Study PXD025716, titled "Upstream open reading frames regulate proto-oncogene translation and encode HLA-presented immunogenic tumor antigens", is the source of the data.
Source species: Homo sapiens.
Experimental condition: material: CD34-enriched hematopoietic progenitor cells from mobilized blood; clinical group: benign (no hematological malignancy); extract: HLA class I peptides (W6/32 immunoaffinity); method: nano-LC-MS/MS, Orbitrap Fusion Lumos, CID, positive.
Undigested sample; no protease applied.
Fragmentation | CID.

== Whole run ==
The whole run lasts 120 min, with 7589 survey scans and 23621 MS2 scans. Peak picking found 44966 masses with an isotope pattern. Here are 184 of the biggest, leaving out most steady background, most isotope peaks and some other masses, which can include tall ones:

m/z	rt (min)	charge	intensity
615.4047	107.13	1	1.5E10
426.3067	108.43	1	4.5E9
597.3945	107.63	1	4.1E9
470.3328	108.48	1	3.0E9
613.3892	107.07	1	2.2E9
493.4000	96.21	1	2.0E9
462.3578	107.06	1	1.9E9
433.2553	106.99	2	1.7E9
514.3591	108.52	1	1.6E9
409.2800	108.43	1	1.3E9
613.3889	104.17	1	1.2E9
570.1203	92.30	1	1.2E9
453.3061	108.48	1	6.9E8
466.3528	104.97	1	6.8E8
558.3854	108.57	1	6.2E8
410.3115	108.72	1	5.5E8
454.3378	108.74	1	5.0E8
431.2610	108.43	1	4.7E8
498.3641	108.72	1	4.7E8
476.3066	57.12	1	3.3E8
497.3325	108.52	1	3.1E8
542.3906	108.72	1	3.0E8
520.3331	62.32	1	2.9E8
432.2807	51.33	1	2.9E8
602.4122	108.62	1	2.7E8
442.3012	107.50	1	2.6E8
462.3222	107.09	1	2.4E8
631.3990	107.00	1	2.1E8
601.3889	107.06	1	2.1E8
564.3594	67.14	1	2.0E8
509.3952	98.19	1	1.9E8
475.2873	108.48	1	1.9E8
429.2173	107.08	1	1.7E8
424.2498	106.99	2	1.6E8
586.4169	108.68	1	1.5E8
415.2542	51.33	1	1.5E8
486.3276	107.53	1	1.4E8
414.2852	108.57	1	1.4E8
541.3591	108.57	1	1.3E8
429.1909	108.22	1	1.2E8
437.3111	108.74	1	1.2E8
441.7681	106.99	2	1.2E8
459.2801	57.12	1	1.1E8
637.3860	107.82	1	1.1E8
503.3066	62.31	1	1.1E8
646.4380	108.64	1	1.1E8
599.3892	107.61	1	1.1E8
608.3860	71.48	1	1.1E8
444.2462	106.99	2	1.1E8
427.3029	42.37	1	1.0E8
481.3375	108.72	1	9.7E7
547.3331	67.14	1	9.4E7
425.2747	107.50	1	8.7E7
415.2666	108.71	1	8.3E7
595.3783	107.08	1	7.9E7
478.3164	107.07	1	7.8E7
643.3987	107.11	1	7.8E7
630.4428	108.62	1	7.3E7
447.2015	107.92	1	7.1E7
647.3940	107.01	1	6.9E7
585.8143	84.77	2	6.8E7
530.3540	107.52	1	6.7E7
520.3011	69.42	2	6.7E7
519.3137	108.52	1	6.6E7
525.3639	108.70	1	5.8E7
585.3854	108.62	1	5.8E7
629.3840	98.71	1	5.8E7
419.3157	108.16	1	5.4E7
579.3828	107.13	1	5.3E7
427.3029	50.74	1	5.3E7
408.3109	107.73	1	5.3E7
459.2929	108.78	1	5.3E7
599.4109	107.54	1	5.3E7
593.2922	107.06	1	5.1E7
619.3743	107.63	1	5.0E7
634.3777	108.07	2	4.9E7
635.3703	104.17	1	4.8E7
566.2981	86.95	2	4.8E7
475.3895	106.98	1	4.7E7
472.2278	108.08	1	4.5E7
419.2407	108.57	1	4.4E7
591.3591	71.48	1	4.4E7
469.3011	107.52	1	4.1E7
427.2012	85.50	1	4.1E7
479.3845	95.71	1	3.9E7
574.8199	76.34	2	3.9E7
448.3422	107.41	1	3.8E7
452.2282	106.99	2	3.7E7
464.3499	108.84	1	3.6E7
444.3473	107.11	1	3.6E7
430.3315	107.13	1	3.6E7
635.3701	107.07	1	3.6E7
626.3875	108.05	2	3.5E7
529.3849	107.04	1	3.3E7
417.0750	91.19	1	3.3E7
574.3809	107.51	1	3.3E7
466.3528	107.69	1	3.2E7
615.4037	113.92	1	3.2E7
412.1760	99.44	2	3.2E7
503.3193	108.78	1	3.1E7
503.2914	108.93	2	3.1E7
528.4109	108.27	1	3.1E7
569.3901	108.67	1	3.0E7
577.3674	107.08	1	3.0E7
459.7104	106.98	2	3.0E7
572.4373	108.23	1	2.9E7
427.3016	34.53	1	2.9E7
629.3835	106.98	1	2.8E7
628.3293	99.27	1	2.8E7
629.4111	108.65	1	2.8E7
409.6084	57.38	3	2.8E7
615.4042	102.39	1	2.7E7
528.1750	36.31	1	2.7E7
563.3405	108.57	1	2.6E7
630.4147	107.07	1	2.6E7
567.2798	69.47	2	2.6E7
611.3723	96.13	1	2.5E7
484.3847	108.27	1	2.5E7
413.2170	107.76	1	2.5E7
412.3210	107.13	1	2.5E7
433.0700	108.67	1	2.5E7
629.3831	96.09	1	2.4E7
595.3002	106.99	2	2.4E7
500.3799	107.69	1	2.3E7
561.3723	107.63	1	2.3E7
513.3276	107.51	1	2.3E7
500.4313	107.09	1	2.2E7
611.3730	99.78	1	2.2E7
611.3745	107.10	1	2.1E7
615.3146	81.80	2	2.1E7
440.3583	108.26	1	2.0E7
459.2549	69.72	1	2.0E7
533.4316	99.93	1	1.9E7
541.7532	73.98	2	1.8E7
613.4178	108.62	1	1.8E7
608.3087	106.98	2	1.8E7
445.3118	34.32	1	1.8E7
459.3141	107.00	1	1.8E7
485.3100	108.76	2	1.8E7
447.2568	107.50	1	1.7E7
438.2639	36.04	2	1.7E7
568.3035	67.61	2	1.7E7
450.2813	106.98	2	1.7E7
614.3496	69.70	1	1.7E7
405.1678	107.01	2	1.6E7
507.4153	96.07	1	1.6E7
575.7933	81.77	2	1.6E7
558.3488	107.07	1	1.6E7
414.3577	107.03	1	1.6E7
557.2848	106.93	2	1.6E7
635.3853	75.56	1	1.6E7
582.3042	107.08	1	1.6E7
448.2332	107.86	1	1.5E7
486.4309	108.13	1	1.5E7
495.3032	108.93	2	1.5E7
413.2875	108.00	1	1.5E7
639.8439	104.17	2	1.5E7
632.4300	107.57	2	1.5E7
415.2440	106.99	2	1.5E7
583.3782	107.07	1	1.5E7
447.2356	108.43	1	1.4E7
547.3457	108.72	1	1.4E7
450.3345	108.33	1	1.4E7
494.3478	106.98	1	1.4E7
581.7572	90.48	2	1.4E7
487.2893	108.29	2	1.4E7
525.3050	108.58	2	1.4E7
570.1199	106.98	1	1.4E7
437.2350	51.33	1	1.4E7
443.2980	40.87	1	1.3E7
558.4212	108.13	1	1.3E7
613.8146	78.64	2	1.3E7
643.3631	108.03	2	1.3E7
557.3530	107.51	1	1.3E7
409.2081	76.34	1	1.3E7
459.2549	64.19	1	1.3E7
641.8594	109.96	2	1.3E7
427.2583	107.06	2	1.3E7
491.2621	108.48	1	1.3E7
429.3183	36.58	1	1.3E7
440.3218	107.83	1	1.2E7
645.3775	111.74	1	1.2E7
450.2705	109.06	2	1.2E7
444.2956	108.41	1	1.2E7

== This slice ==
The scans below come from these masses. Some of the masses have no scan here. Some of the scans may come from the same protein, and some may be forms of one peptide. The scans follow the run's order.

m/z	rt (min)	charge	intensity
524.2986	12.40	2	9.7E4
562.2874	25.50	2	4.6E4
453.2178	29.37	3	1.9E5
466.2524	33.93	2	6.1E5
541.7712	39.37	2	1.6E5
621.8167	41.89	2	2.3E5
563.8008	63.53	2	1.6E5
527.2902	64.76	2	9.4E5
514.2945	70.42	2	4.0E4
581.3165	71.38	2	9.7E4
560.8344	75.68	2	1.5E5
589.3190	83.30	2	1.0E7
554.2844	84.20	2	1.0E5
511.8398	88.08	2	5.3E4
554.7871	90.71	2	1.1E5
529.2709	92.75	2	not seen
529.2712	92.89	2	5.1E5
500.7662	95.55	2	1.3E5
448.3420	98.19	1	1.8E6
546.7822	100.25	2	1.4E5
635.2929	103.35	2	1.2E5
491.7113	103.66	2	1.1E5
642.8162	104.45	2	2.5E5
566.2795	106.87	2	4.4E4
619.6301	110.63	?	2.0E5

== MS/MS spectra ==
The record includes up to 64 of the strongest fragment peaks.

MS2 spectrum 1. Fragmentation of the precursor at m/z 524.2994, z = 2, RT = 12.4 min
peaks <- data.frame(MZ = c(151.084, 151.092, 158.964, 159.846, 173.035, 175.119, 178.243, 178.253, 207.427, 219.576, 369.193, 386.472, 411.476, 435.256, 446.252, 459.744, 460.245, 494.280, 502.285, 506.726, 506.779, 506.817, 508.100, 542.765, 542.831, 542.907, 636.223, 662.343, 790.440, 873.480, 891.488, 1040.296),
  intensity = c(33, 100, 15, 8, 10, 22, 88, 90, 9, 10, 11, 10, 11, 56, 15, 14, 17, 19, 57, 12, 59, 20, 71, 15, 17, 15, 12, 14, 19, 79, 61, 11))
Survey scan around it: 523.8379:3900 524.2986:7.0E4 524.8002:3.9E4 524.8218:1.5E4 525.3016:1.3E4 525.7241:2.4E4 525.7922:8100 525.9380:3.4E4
Matches:
  RTKGLTSER (90%)
Source protein: Protein BTG1 (BTG1, P62324)
Fragment matches:
y1	175.119
y8++	446.252
y6	662.343
y7	790.440
b8	873.480
y8	891.488

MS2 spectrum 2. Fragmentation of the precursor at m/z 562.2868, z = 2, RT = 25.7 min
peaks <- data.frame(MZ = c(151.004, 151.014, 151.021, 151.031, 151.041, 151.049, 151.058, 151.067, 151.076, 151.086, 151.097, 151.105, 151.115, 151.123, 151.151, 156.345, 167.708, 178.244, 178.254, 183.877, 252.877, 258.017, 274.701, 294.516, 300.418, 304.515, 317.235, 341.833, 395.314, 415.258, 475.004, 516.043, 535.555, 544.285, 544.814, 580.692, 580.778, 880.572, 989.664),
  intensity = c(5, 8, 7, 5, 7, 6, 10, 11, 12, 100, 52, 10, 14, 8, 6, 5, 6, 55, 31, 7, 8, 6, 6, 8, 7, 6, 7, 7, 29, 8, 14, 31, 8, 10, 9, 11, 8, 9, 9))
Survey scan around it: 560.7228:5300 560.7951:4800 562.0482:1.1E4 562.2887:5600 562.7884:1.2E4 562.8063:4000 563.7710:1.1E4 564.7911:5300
Matches: no peptide assigned

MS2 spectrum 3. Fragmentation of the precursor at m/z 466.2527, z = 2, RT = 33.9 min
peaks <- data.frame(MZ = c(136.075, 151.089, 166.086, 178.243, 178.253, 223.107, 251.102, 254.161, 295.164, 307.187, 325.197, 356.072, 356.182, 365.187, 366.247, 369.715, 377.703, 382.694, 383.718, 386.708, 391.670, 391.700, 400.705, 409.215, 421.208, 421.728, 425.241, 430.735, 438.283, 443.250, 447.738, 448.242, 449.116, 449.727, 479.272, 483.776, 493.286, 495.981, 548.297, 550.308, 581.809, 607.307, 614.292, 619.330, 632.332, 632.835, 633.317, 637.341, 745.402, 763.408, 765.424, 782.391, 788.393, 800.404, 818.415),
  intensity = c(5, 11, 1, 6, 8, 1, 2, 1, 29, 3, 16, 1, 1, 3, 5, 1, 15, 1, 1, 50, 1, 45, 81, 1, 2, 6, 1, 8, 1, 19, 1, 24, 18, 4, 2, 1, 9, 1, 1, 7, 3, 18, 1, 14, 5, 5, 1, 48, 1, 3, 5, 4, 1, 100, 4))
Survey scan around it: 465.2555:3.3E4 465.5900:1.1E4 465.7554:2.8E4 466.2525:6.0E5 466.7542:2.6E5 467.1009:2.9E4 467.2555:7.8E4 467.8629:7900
Matches:
  APRPAGSYL (99%)
Source protein: MHC class II transactivator (CIITA, P33076)
Fragment matches:
immonium Y	136.075
internal SY-CO	223.107
internal SY	251.102
internal PR	254.161
y2	295.164
b3-H2O	307.187
b3	325.197
b8-H2O++	391.700
b8++	400.705
y4-H2O	421.208
y8-H2O++	421.728
y8++	430.735
internal PRPAG	479.272
b5	493.286
b6	550.308
y6	607.307
b7-H2O	619.330
b7	637.341
y7-H2O	745.402
y7	763.408
b8-H2O	782.391
b8	800.404

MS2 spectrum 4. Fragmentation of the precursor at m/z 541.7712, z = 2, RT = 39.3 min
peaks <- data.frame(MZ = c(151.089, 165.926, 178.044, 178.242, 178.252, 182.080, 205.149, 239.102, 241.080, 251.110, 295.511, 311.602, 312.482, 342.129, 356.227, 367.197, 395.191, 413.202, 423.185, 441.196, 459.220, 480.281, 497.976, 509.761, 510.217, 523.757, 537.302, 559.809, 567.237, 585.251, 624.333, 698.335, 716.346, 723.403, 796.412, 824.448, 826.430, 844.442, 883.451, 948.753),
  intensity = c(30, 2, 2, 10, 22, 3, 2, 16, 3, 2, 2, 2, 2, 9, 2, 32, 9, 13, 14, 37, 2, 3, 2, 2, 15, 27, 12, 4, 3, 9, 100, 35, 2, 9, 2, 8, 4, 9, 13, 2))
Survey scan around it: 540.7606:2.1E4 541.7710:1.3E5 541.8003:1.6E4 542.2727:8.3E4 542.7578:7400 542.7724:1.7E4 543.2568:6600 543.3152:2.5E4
Matches:
  EETVSGLKGY (99%)
Source protein: Cleavage and polyadenylation specificity factor subunit 1 (CPSF1, Q10570)
Fragment matches:
y1	182.080
y2	239.102
b2-H2O	241.080
b3-H2O	342.129
internal GLKG	356.227
y3	367.197
b4-H2O	441.196
y4	480.281
y5	537.302
b6-H2O	585.251
y6	624.333
b7-H2O	698.335
b7	716.346
y7	723.403
y8	824.448
b8-H2O	826.430
b8	844.442
b9-H2O	883.451

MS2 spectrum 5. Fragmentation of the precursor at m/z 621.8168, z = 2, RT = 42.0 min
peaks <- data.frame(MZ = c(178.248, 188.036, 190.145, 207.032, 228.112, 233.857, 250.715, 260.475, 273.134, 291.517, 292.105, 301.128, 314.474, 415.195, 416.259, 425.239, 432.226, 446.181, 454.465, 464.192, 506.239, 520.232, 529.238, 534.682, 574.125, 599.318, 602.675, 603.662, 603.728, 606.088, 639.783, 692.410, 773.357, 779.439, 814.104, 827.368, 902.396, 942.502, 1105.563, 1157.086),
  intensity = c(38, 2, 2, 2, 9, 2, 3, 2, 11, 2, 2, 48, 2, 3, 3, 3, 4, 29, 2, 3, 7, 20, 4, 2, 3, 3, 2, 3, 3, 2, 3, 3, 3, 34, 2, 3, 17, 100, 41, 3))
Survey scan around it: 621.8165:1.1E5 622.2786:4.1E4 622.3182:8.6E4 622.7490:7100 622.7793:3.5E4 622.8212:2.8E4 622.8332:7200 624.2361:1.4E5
Matches:
  HYYSYIIQR (99%)
Source protein: Ubiquitin carboxyl-terminal hydrolase 9X (USP9X, Q93008) (or a close relative)
Fragment matches:
a2	273.134
b2	301.128
y3	416.259
b3-H2O	446.181
b3	464.192
y5	692.410
y6	779.439
b6	827.368
y7	942.502
y8	1105.563

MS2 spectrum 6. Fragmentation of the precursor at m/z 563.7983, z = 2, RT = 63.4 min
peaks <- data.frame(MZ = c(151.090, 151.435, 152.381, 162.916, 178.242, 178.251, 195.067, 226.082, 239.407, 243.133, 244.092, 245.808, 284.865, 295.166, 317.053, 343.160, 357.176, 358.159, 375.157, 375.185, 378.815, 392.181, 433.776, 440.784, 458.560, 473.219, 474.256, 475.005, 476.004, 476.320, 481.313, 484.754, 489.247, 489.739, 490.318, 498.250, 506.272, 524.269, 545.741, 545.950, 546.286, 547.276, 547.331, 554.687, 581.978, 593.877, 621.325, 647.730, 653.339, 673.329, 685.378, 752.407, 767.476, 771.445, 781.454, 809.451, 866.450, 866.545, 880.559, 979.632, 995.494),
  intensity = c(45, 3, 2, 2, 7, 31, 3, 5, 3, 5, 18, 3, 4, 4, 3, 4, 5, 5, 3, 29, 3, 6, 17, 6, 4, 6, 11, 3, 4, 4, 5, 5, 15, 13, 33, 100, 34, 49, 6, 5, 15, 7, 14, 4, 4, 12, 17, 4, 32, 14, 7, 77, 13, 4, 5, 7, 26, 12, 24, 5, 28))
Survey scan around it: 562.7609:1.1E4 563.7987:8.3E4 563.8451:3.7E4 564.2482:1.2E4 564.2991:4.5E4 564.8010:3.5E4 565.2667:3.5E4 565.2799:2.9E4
Matches:
  RYSVFVNEL (99%)
Source protein: Conserved oligomeric Golgi complex subunit 2 (COG2, Q14746)
Fragment matches:
internal NE-H2O	226.082
y2-H2O	243.133
internal NE	244.092
internal VNE	343.160
y3-H2O	357.176
y3-NH3	358.159
y3	375.185
y4	474.256
b4-NH3	489.247
b8-NH3++	489.739
b8++	498.250
b4	506.272
y5	621.325
b5	653.339
b6	752.407
b7	866.450
b8	995.494

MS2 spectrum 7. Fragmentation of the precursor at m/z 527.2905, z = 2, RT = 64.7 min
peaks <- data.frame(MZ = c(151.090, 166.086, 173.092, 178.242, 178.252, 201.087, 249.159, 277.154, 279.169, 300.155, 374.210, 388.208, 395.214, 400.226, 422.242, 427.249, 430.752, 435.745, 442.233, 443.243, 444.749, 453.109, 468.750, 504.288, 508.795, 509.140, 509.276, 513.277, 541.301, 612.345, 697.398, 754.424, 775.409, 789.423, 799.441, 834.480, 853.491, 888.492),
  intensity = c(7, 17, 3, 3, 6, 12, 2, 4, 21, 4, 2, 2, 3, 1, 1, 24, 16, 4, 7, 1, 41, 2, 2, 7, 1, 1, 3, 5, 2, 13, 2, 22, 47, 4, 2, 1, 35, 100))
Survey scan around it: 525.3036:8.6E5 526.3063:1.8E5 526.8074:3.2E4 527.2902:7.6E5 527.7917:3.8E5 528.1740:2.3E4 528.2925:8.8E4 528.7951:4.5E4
Matches:
  AEVGRVYLF (99%)
Source protein: Integrin alpha-IIb (ITGA2B, P08514)
Fragment matches:
y1	166.086
a2	173.092
b2	201.087
internal YL-CO	249.159
internal YL	277.154
y2	279.169
b3	300.155
b7++	388.208
y7++	427.249
b8-H2O++	435.745
y3	442.233
b8++	444.749
b5	513.277
y4	541.301
b6	612.345
y5	697.398
y6	754.424
b7	775.409
y7	853.491
b8	888.492

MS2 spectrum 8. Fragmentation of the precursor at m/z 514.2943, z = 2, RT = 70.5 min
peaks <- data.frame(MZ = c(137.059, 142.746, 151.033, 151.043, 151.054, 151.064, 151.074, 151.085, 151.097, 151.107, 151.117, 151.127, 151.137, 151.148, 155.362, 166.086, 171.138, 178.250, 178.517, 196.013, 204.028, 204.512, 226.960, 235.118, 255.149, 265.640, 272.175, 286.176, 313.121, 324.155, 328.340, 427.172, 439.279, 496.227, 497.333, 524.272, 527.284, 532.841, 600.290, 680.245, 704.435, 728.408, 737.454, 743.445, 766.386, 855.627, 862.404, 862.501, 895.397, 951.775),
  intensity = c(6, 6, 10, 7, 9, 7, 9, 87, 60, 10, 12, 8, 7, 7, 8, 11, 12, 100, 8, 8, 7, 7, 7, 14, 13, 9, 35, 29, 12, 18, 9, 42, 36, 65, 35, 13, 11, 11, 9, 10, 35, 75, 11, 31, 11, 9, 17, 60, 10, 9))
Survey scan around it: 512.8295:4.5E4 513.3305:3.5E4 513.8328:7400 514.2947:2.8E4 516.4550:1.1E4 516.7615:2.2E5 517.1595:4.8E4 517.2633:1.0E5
Matches:
  KYLVSISAF (80%)
  anything else (20%)
Source protein: Protein sidekick-1 (SDK1, Q7Z5N4), if the peptide is right
Fragment matches:
y1	166.086
y3	324.155
y5	524.272
b6	704.435
b8	862.501

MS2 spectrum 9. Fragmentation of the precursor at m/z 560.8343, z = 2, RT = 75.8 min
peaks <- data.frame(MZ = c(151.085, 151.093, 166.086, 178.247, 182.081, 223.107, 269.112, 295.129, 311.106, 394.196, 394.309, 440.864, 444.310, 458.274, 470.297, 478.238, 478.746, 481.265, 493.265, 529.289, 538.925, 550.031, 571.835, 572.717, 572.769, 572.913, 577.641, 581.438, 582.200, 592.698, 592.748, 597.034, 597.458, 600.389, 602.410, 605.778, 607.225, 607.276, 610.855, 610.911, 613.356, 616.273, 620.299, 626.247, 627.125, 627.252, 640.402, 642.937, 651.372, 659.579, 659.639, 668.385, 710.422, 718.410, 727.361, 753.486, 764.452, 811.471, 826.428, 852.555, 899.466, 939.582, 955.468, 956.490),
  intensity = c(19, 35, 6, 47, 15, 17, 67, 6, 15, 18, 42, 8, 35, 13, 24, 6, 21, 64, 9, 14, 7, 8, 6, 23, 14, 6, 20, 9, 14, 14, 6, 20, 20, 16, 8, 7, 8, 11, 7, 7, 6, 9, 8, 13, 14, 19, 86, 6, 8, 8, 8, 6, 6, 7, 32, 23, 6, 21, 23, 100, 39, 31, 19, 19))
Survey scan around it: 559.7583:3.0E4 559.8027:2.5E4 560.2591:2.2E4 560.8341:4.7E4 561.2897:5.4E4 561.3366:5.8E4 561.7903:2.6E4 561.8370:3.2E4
Matches:
  KEVLGILVSY (99%)
Source protein: Beta-arrestin-2 (ARRB2, P32121)
Fragment matches:
y1	182.081
y2	269.112
b4	470.297
y4	481.265
b6	640.402
y6	651.372
b7	753.486
y7	764.452
b8	852.555
b9	939.582
Probable co-eluting peptide: M(ox)YTKLFVGF, 2+, precursor 561.29. Ions: y1 166.086, y2 223.107, b2 311.106, y6 710.422, y7 811.471, b7 899.466, b8 956.490

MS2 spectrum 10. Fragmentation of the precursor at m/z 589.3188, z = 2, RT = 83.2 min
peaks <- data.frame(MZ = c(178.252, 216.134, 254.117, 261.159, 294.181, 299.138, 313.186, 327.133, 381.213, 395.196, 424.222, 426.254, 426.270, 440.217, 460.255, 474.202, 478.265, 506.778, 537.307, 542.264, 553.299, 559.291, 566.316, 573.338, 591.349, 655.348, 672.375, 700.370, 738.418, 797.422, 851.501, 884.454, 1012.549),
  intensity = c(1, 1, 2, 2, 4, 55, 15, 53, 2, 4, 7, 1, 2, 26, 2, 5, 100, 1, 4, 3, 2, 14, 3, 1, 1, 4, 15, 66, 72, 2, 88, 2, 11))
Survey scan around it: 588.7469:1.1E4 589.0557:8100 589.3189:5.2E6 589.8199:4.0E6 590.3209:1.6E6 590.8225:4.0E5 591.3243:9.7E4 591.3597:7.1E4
Matches:
  YYIFIPSKF (99%)
Source protein: Probable ATP-dependent RNA helicase DDX47 (DDX47, Q9H0S4)
Fragment matches:
internal SK	216.134
internal IF	261.159
y2	294.181
a2	299.138
internal PSK	313.186
b2	327.133
y3	381.213
internal YIF	424.222
y7++	426.254
internal IPSK	426.270
b3	440.217
y4-H2O	460.255
y4	478.265
b8++	506.778
internal YIFI	537.307
y5-H2O	573.338
y5	591.349
a5	672.375
b5	700.370
y6	738.418
b6	797.422
y7	851.501
b7	884.454
b8	1012.549

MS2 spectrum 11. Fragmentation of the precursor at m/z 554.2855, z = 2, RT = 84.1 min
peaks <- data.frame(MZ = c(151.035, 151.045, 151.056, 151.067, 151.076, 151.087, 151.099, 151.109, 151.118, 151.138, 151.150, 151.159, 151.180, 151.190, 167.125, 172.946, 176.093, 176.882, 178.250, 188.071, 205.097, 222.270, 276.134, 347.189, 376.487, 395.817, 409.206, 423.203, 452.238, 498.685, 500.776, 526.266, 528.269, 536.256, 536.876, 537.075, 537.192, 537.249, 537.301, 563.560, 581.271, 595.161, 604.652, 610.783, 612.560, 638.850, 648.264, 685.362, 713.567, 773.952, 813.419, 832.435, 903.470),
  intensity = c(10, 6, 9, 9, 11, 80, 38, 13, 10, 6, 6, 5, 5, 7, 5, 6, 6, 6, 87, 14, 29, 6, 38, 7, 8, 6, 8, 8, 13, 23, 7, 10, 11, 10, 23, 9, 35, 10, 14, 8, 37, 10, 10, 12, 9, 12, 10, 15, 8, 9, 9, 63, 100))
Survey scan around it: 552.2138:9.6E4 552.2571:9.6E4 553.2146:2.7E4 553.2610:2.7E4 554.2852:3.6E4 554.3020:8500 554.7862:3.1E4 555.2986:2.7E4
Matches:
  HYTLVAFAW (90%)
Source protein: E3 ubiquitin-protein ligase MARCHF6 (MARCHF6, O60337)
Fragment matches:
y1	205.097
y2	276.134
y3	423.203
b8++	452.238
b6	685.362
b7	832.435
b8	903.470

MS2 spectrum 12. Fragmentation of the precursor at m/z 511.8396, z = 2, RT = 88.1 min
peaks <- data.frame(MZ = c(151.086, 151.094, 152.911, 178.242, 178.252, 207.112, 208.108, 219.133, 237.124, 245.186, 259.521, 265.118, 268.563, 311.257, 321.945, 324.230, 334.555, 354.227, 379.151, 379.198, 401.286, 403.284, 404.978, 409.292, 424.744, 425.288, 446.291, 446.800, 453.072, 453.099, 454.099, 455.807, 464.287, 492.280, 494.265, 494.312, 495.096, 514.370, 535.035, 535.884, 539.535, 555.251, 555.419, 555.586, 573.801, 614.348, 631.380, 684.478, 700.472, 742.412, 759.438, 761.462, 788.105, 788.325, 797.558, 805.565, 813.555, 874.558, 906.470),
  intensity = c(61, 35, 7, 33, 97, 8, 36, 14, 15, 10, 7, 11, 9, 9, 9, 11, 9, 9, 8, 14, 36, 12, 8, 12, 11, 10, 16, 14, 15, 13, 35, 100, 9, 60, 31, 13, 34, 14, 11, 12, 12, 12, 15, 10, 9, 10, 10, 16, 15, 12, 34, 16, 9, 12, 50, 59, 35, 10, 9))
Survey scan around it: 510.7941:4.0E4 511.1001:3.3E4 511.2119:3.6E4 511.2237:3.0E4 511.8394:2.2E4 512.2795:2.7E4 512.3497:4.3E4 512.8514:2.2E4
Matches:
  QPLGLLRLL (99%)
Source protein: Myeloid-associated differentiation marker (MYADM, Q96S97)
Fragment matches:
b2-H2O	208.108
y2	245.186
b4-NH3	379.198
y3	401.286
b8++	446.291
b5-NH3	492.280
y4	514.370
y6	684.478
b7-NH3	761.462
y7	797.558
Probable co-eluting peptide: LPLLRVLSI, 2+, precursor 512.35. Ions: y2 219.133, b3 324.230, y6 700.472, b7 805.565, y7 813.555

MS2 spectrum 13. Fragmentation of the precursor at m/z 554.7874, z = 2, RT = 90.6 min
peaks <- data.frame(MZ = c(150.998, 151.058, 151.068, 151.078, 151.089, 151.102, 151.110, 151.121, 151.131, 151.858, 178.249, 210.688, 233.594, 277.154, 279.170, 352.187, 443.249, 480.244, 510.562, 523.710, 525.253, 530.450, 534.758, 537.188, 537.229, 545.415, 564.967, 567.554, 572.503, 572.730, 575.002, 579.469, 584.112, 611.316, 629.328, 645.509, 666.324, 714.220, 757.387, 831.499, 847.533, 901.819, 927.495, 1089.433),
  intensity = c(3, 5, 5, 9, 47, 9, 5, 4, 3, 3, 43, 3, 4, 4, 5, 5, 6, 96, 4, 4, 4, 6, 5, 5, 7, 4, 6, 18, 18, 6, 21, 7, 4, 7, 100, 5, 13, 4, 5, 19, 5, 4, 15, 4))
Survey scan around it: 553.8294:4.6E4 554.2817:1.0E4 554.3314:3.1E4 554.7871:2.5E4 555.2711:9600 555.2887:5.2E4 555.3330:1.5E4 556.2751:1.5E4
Matches:
  SELLWQVAY (99%)
Source protein: Ubiquitin carboxyl-terminal hydrolase 9X (USP9X, Q93008) (or a close relative)
Fragment matches:
y3	352.187
b4	443.249
y4	480.244
b5-H2O	611.316
b5	629.328
y5	666.324
b6	757.387
b8	927.495

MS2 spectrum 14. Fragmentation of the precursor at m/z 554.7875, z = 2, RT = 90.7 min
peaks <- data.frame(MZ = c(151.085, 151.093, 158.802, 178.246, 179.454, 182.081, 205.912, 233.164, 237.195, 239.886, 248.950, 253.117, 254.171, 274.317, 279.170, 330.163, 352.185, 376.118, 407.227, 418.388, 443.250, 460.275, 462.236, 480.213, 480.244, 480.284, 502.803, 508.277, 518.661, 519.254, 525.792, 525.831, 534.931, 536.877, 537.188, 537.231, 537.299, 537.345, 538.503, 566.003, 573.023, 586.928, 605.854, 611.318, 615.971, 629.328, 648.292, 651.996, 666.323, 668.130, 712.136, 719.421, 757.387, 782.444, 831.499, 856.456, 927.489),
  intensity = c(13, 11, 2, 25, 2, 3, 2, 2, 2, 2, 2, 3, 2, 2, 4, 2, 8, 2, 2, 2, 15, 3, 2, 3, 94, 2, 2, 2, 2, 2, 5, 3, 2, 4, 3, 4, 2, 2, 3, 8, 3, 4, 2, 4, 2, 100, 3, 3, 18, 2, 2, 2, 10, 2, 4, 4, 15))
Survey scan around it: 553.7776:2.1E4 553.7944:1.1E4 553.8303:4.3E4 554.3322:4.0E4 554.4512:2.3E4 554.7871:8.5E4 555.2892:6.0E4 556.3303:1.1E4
The same precursor as scan 13 and at about the same time. Recurring here: that scan's b4, b5, b6, b8, y3, y4 and y5.
Matches:
  SELLWQVAY (99%)
Source protein: Ubiquitin carboxyl-terminal hydrolase 9X (USP9X, Q93008) (or a close relative)
Fragment matches:
y1	182.081
y2	253.117
b3	330.163
y3	352.185
b4	443.250
y4-H2O	462.236
y4	480.244
b5-H2O	611.318
b5	629.328
y5	666.323
b6	757.387
b7	856.456
b8	927.489

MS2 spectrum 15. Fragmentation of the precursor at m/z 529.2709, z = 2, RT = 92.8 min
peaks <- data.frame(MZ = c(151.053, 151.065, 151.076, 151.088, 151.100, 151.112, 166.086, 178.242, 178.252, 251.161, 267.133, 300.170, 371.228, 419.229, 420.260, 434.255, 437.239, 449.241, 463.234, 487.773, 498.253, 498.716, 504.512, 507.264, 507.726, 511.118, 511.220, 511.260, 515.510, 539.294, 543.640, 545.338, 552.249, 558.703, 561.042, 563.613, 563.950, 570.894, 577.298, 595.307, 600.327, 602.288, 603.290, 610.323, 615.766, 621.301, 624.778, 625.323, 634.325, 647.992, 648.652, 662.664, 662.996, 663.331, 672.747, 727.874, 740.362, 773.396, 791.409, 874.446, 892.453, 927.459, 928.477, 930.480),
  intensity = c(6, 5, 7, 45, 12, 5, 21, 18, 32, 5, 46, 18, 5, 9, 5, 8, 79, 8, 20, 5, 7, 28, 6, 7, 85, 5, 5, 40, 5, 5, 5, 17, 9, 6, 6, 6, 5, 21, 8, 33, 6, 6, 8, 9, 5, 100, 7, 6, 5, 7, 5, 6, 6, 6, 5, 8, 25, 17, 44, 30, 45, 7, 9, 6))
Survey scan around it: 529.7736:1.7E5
Matches:
  IWYGTGLTF (99%)
Source protein: Long-chain fatty acid transport protein 2 (SLC27A2, O14975)
Fragment matches:
y1	166.086
y2	267.133
b2	300.170
y4-H2O	419.229
y4	437.239
b3	463.234
y6-H2O	577.298
y6	595.307
b5-H2O	603.290
b5	621.301
y7-H2O	740.362
b7-H2O	773.396
b7	791.409
b8-H2O	874.446
b8	892.453

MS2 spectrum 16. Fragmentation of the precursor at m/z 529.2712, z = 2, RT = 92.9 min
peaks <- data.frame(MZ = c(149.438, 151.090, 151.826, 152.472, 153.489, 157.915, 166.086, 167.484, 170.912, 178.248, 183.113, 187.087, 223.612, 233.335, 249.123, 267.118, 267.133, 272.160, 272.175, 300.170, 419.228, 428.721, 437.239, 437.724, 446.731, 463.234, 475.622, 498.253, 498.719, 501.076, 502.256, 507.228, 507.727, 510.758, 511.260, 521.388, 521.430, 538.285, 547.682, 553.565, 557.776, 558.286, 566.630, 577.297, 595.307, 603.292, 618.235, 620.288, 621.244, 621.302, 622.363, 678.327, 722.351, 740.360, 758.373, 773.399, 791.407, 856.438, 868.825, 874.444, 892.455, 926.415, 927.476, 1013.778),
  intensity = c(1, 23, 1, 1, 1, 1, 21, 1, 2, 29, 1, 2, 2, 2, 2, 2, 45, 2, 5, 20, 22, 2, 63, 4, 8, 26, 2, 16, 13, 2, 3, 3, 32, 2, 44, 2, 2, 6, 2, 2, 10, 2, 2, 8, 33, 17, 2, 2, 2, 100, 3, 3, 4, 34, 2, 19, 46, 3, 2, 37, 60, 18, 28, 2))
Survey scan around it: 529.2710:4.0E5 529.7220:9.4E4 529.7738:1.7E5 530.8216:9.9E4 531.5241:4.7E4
Same precursor as scan 15 and at about the same time. The peaks in common include scan 15's b3, b5, b7, b8, y1, y2, y4 and y6.
Matches:
  IWYGTGLTF (99%)
Source protein: Long-chain fatty acid transport protein 2 (SLC27A2, O14975)
Fragment matches:
y1	166.086
y2-H2O	249.123
y2	267.133
internal TGL	272.160
a2	272.175
b2	300.170
y4-H2O	419.228
y4	437.239
b3	463.234
y5	538.285
y6-H2O	577.297
y6	595.307
b5-H2O	603.292
b5	621.302
b6	678.327
y7-H2O	740.360
y7	758.373
b7-H2O	773.399
b7	791.407
b8-H2O	874.444
b8	892.455

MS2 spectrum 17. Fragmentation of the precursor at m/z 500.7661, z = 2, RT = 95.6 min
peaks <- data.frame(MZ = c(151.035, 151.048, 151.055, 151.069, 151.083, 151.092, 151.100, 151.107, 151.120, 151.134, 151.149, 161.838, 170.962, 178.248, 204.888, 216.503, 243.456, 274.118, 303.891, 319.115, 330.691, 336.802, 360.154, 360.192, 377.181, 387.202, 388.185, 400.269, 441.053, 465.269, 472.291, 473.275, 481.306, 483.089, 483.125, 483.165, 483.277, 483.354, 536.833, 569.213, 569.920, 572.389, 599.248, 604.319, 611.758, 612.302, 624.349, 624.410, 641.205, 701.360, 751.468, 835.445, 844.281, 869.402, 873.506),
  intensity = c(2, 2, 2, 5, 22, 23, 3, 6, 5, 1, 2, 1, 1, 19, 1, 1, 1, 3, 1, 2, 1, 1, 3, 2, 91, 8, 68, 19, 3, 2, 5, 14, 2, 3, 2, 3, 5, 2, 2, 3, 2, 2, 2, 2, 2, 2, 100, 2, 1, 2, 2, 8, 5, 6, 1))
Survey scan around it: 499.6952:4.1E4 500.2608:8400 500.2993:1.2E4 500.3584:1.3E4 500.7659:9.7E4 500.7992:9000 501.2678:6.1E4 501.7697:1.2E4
Matches:
  LWGPGLPNF (85%)
  anything else (15%)
Source protein: Protein PML (PML, P29590)
Fragment matches:
y3-NH3	360.154
y3	377.181
b6	624.349
y7	701.360
b8	835.445

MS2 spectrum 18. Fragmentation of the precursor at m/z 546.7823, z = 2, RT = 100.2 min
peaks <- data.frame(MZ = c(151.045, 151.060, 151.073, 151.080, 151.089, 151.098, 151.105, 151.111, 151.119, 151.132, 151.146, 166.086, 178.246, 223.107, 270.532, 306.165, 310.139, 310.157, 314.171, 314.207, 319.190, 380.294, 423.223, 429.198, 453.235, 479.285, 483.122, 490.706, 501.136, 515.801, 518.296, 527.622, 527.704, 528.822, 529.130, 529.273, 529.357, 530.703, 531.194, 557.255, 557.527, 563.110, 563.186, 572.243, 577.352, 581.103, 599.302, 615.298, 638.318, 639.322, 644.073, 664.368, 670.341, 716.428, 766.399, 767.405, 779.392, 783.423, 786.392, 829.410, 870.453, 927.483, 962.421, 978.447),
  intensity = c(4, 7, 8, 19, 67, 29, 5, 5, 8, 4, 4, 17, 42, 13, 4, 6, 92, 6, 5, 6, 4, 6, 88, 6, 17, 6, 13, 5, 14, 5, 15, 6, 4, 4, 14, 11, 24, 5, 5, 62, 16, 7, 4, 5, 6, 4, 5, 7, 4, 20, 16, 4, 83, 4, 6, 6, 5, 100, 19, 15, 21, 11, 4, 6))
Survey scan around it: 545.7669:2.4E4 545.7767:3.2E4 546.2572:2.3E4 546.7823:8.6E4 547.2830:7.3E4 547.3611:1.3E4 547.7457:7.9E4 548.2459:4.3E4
Matches:
  AELDQLLSGF (99%)
Source protein: Tensin-3 (TNS3, Q68CZ2)
Fragment matches:
y1	166.086
y2	223.107
y3	310.139
b3	314.171
internal LLS	314.207
y4	423.223
b4	429.198
y5-H2O	518.296
b5	557.255
y6	664.368
b6	670.341
b7-NH3	766.399
y7	779.392
b7	783.423
b8	870.453
b9	927.483

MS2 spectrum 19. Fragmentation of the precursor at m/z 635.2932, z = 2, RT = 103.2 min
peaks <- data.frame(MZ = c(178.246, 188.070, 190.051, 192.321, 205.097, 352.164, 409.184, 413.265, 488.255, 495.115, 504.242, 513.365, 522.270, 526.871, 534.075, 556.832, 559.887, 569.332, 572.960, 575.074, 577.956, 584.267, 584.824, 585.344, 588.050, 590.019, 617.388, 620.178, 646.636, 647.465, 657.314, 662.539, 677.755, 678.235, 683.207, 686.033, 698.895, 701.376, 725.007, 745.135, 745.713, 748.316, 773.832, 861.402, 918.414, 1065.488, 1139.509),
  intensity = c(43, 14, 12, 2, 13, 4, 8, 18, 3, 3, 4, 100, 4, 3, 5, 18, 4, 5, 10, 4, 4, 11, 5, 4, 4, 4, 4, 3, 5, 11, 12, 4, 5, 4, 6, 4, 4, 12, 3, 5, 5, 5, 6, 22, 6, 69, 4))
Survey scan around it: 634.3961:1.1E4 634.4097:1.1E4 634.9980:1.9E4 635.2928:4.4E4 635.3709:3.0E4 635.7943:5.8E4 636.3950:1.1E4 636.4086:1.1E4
Matches:
  QEFVEDLGFW (99%)
Source protein: Ankyrin repeat domain-containing protein 46 (ANKRD46, Q86W74)
Fragment matches:
y1	205.097
y2	352.164
y3	409.184
b4	504.242
y4	522.270
b6	748.316
b7	861.402
b8	918.414
b9	1065.488

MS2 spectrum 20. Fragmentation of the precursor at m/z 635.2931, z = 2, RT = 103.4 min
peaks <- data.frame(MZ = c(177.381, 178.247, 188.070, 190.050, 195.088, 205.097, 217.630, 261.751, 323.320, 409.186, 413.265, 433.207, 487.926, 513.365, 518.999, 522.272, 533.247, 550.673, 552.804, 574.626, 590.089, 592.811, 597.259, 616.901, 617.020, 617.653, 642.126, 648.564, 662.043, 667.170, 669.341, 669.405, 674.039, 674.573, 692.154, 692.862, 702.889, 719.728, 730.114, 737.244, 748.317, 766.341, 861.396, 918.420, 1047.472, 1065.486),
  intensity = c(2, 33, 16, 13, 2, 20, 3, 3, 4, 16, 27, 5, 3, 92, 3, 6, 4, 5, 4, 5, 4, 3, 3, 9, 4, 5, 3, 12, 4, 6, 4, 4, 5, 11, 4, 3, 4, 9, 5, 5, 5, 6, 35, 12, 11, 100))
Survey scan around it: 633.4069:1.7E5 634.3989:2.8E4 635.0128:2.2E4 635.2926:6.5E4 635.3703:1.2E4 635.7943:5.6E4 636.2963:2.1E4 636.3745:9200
The same precursor as scan 19 and at about the same time. Shared peaks include that scan's b6, b7, b8, b9, y1, y3 and y4.
Matches:
  QEFVEDLGFW (99%)
Source protein: Ankyrin repeat domain-containing protein 46 (ANKRD46, Q86W74)
Fragment matches:
y1	205.097
y3	409.186
internal DLGF	433.207
y4	522.272
b6	748.317
y6	766.341
b7	861.396
b8	918.420
b9-H2O	1047.472
b9	1065.486

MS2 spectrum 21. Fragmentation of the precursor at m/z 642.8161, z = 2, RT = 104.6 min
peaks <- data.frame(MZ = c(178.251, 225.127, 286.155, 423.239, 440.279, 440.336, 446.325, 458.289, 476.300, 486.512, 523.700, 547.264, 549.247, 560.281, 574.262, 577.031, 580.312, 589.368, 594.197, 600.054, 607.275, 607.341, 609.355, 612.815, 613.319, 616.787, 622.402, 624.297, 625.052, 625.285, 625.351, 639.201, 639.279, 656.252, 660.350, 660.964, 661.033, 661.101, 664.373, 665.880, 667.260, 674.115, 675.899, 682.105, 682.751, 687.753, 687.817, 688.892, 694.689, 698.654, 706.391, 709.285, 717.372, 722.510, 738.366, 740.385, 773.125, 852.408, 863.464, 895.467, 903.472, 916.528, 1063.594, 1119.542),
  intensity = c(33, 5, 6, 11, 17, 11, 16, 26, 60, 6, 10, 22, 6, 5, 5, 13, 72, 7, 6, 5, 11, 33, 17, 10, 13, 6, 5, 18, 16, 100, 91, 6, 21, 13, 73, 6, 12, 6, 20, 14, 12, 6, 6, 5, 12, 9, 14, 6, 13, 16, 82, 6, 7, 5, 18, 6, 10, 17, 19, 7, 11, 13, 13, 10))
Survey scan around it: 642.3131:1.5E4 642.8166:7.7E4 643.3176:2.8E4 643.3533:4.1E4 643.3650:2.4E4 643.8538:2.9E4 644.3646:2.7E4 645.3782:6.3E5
Matches:
  VWFNIGSVDTF (99%)
Source protein: Mitochondrial inner membrane m-AAA protease component AFG3L2 (AFG3L2, Q9Y4W6)
Fragment matches:
b2	286.155
b4	547.264
y6-H2O	607.275
y6	625.285
b5	660.350
b6	717.372
y7	738.366
y8	852.408
b8	903.472
b10	1119.542

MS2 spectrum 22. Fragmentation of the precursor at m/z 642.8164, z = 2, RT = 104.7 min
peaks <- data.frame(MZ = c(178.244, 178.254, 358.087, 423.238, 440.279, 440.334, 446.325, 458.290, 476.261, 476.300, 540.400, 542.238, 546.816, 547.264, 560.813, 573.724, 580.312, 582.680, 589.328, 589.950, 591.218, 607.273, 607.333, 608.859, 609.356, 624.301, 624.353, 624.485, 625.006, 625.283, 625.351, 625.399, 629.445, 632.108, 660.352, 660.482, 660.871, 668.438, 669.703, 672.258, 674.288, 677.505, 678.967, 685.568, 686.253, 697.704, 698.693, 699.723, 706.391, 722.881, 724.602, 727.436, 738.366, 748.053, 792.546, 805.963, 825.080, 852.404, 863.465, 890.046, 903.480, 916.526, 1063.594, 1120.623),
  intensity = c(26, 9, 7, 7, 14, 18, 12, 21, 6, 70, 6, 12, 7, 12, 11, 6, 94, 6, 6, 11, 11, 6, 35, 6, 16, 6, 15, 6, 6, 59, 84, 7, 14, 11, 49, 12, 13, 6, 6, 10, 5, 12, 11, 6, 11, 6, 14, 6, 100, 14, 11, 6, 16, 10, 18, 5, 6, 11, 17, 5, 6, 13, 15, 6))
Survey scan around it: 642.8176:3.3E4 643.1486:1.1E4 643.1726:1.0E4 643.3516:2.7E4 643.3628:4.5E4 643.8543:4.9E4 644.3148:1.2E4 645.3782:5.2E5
The same precursor as scan 21 and at about the same time. Shared peaks include scan 21's b4, b5, b8, y6, y7 and y8.
Matches:
  VWFNIGSVDTF (90%)
Source protein: Mitochondrial inner membrane m-AAA protease component AFG3L2 (AFG3L2, Q9Y4W6)
Fragment matches:
b4	547.264
y6-H2O	607.273
y6	625.283
b5	660.352
y7	738.366
y8	852.404
b8	903.480

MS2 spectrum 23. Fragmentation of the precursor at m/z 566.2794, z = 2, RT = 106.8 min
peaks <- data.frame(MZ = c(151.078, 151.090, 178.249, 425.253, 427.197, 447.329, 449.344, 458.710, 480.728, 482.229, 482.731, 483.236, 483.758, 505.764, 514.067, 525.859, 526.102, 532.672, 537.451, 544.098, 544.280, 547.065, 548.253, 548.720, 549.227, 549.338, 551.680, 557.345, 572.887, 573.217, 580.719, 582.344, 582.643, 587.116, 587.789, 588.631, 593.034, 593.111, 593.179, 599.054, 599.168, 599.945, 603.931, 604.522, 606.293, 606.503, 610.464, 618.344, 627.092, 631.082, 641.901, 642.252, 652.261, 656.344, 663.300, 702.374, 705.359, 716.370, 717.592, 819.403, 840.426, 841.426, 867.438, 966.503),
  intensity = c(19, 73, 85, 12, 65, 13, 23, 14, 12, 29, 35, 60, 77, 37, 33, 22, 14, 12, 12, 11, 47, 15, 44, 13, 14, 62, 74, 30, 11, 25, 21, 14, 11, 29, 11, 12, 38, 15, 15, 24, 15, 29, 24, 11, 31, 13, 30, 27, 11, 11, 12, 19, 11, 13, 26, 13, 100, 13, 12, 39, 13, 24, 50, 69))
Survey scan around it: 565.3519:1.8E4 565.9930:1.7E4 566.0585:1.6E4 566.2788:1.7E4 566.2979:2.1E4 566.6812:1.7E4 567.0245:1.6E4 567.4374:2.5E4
Matches:
  TYPPFVNFF (99%)
Source protein: Protein ECT2 (ECT2, Q9H8V3)
Fragment matches:
y3	427.197
b5	606.293
b6	705.359
b7	819.403
y7	867.438

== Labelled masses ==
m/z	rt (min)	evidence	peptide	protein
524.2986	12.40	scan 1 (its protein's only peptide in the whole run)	RTKGLTSER	BTG1 (rests on one peptide)
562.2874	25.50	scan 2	unassigned	-
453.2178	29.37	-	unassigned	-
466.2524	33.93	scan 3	APRPAGSYL	CIITA
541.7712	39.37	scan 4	EETVSGLKGY	CPSF1
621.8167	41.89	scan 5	HYYSYIIQR	USP9X (or a close relative)
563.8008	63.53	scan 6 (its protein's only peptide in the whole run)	RYSVFVNEL	COG2 (rests on one peptide)
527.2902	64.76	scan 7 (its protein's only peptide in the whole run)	AEVGRVYLF	ITGA2B (rests on one peptide)
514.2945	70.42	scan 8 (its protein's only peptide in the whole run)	KYLVSISAF (uncertain)	SDK1, if the peptide is right (rests on one peptide)
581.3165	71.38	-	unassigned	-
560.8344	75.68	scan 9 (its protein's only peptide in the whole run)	KEVLGILVSY	ARRB2 (rests on one peptide)
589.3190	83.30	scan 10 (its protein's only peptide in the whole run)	YYIFIPSKF	DDX47 (rests on one peptide)
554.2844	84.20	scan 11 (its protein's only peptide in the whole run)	HYTLVAFAW	MARCHF6 (rests on one peptide)
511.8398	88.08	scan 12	QPLGLLRLL	MYADM
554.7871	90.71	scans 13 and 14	SELLWQVAY	USP9X (or a close relative)
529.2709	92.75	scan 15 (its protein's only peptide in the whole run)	IWYGTGLTF	SLC27A2 (rests on one peptide)
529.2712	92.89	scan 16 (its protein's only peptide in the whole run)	IWYGTGLTF	SLC27A2 (rests on one peptide)
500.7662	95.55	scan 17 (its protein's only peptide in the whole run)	LWGPGLPNF	PML (rests on one peptide)
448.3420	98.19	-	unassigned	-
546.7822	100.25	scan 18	AELDQLLSGF	TNS3
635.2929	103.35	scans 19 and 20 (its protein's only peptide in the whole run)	QEFVEDLGFW	ANKRD46 (rests on one peptide)
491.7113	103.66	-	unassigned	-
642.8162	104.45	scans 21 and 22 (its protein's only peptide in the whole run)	VWFNIGSVDTF	AFG3L2 (rests on one peptide)
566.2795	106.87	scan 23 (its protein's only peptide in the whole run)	TYPPFVNFF	ECT2 (rests on one peptide)
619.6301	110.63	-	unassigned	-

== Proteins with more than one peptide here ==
- Scans 5, 13 and 14: 2 peptides of Ubiquitin carboxyl-terminal hydrolase 9X (USP9X, Q93008). These scans cover residues 1879-1887 and 2319-2327 of its 2554 residues. Each could also come from a close relative.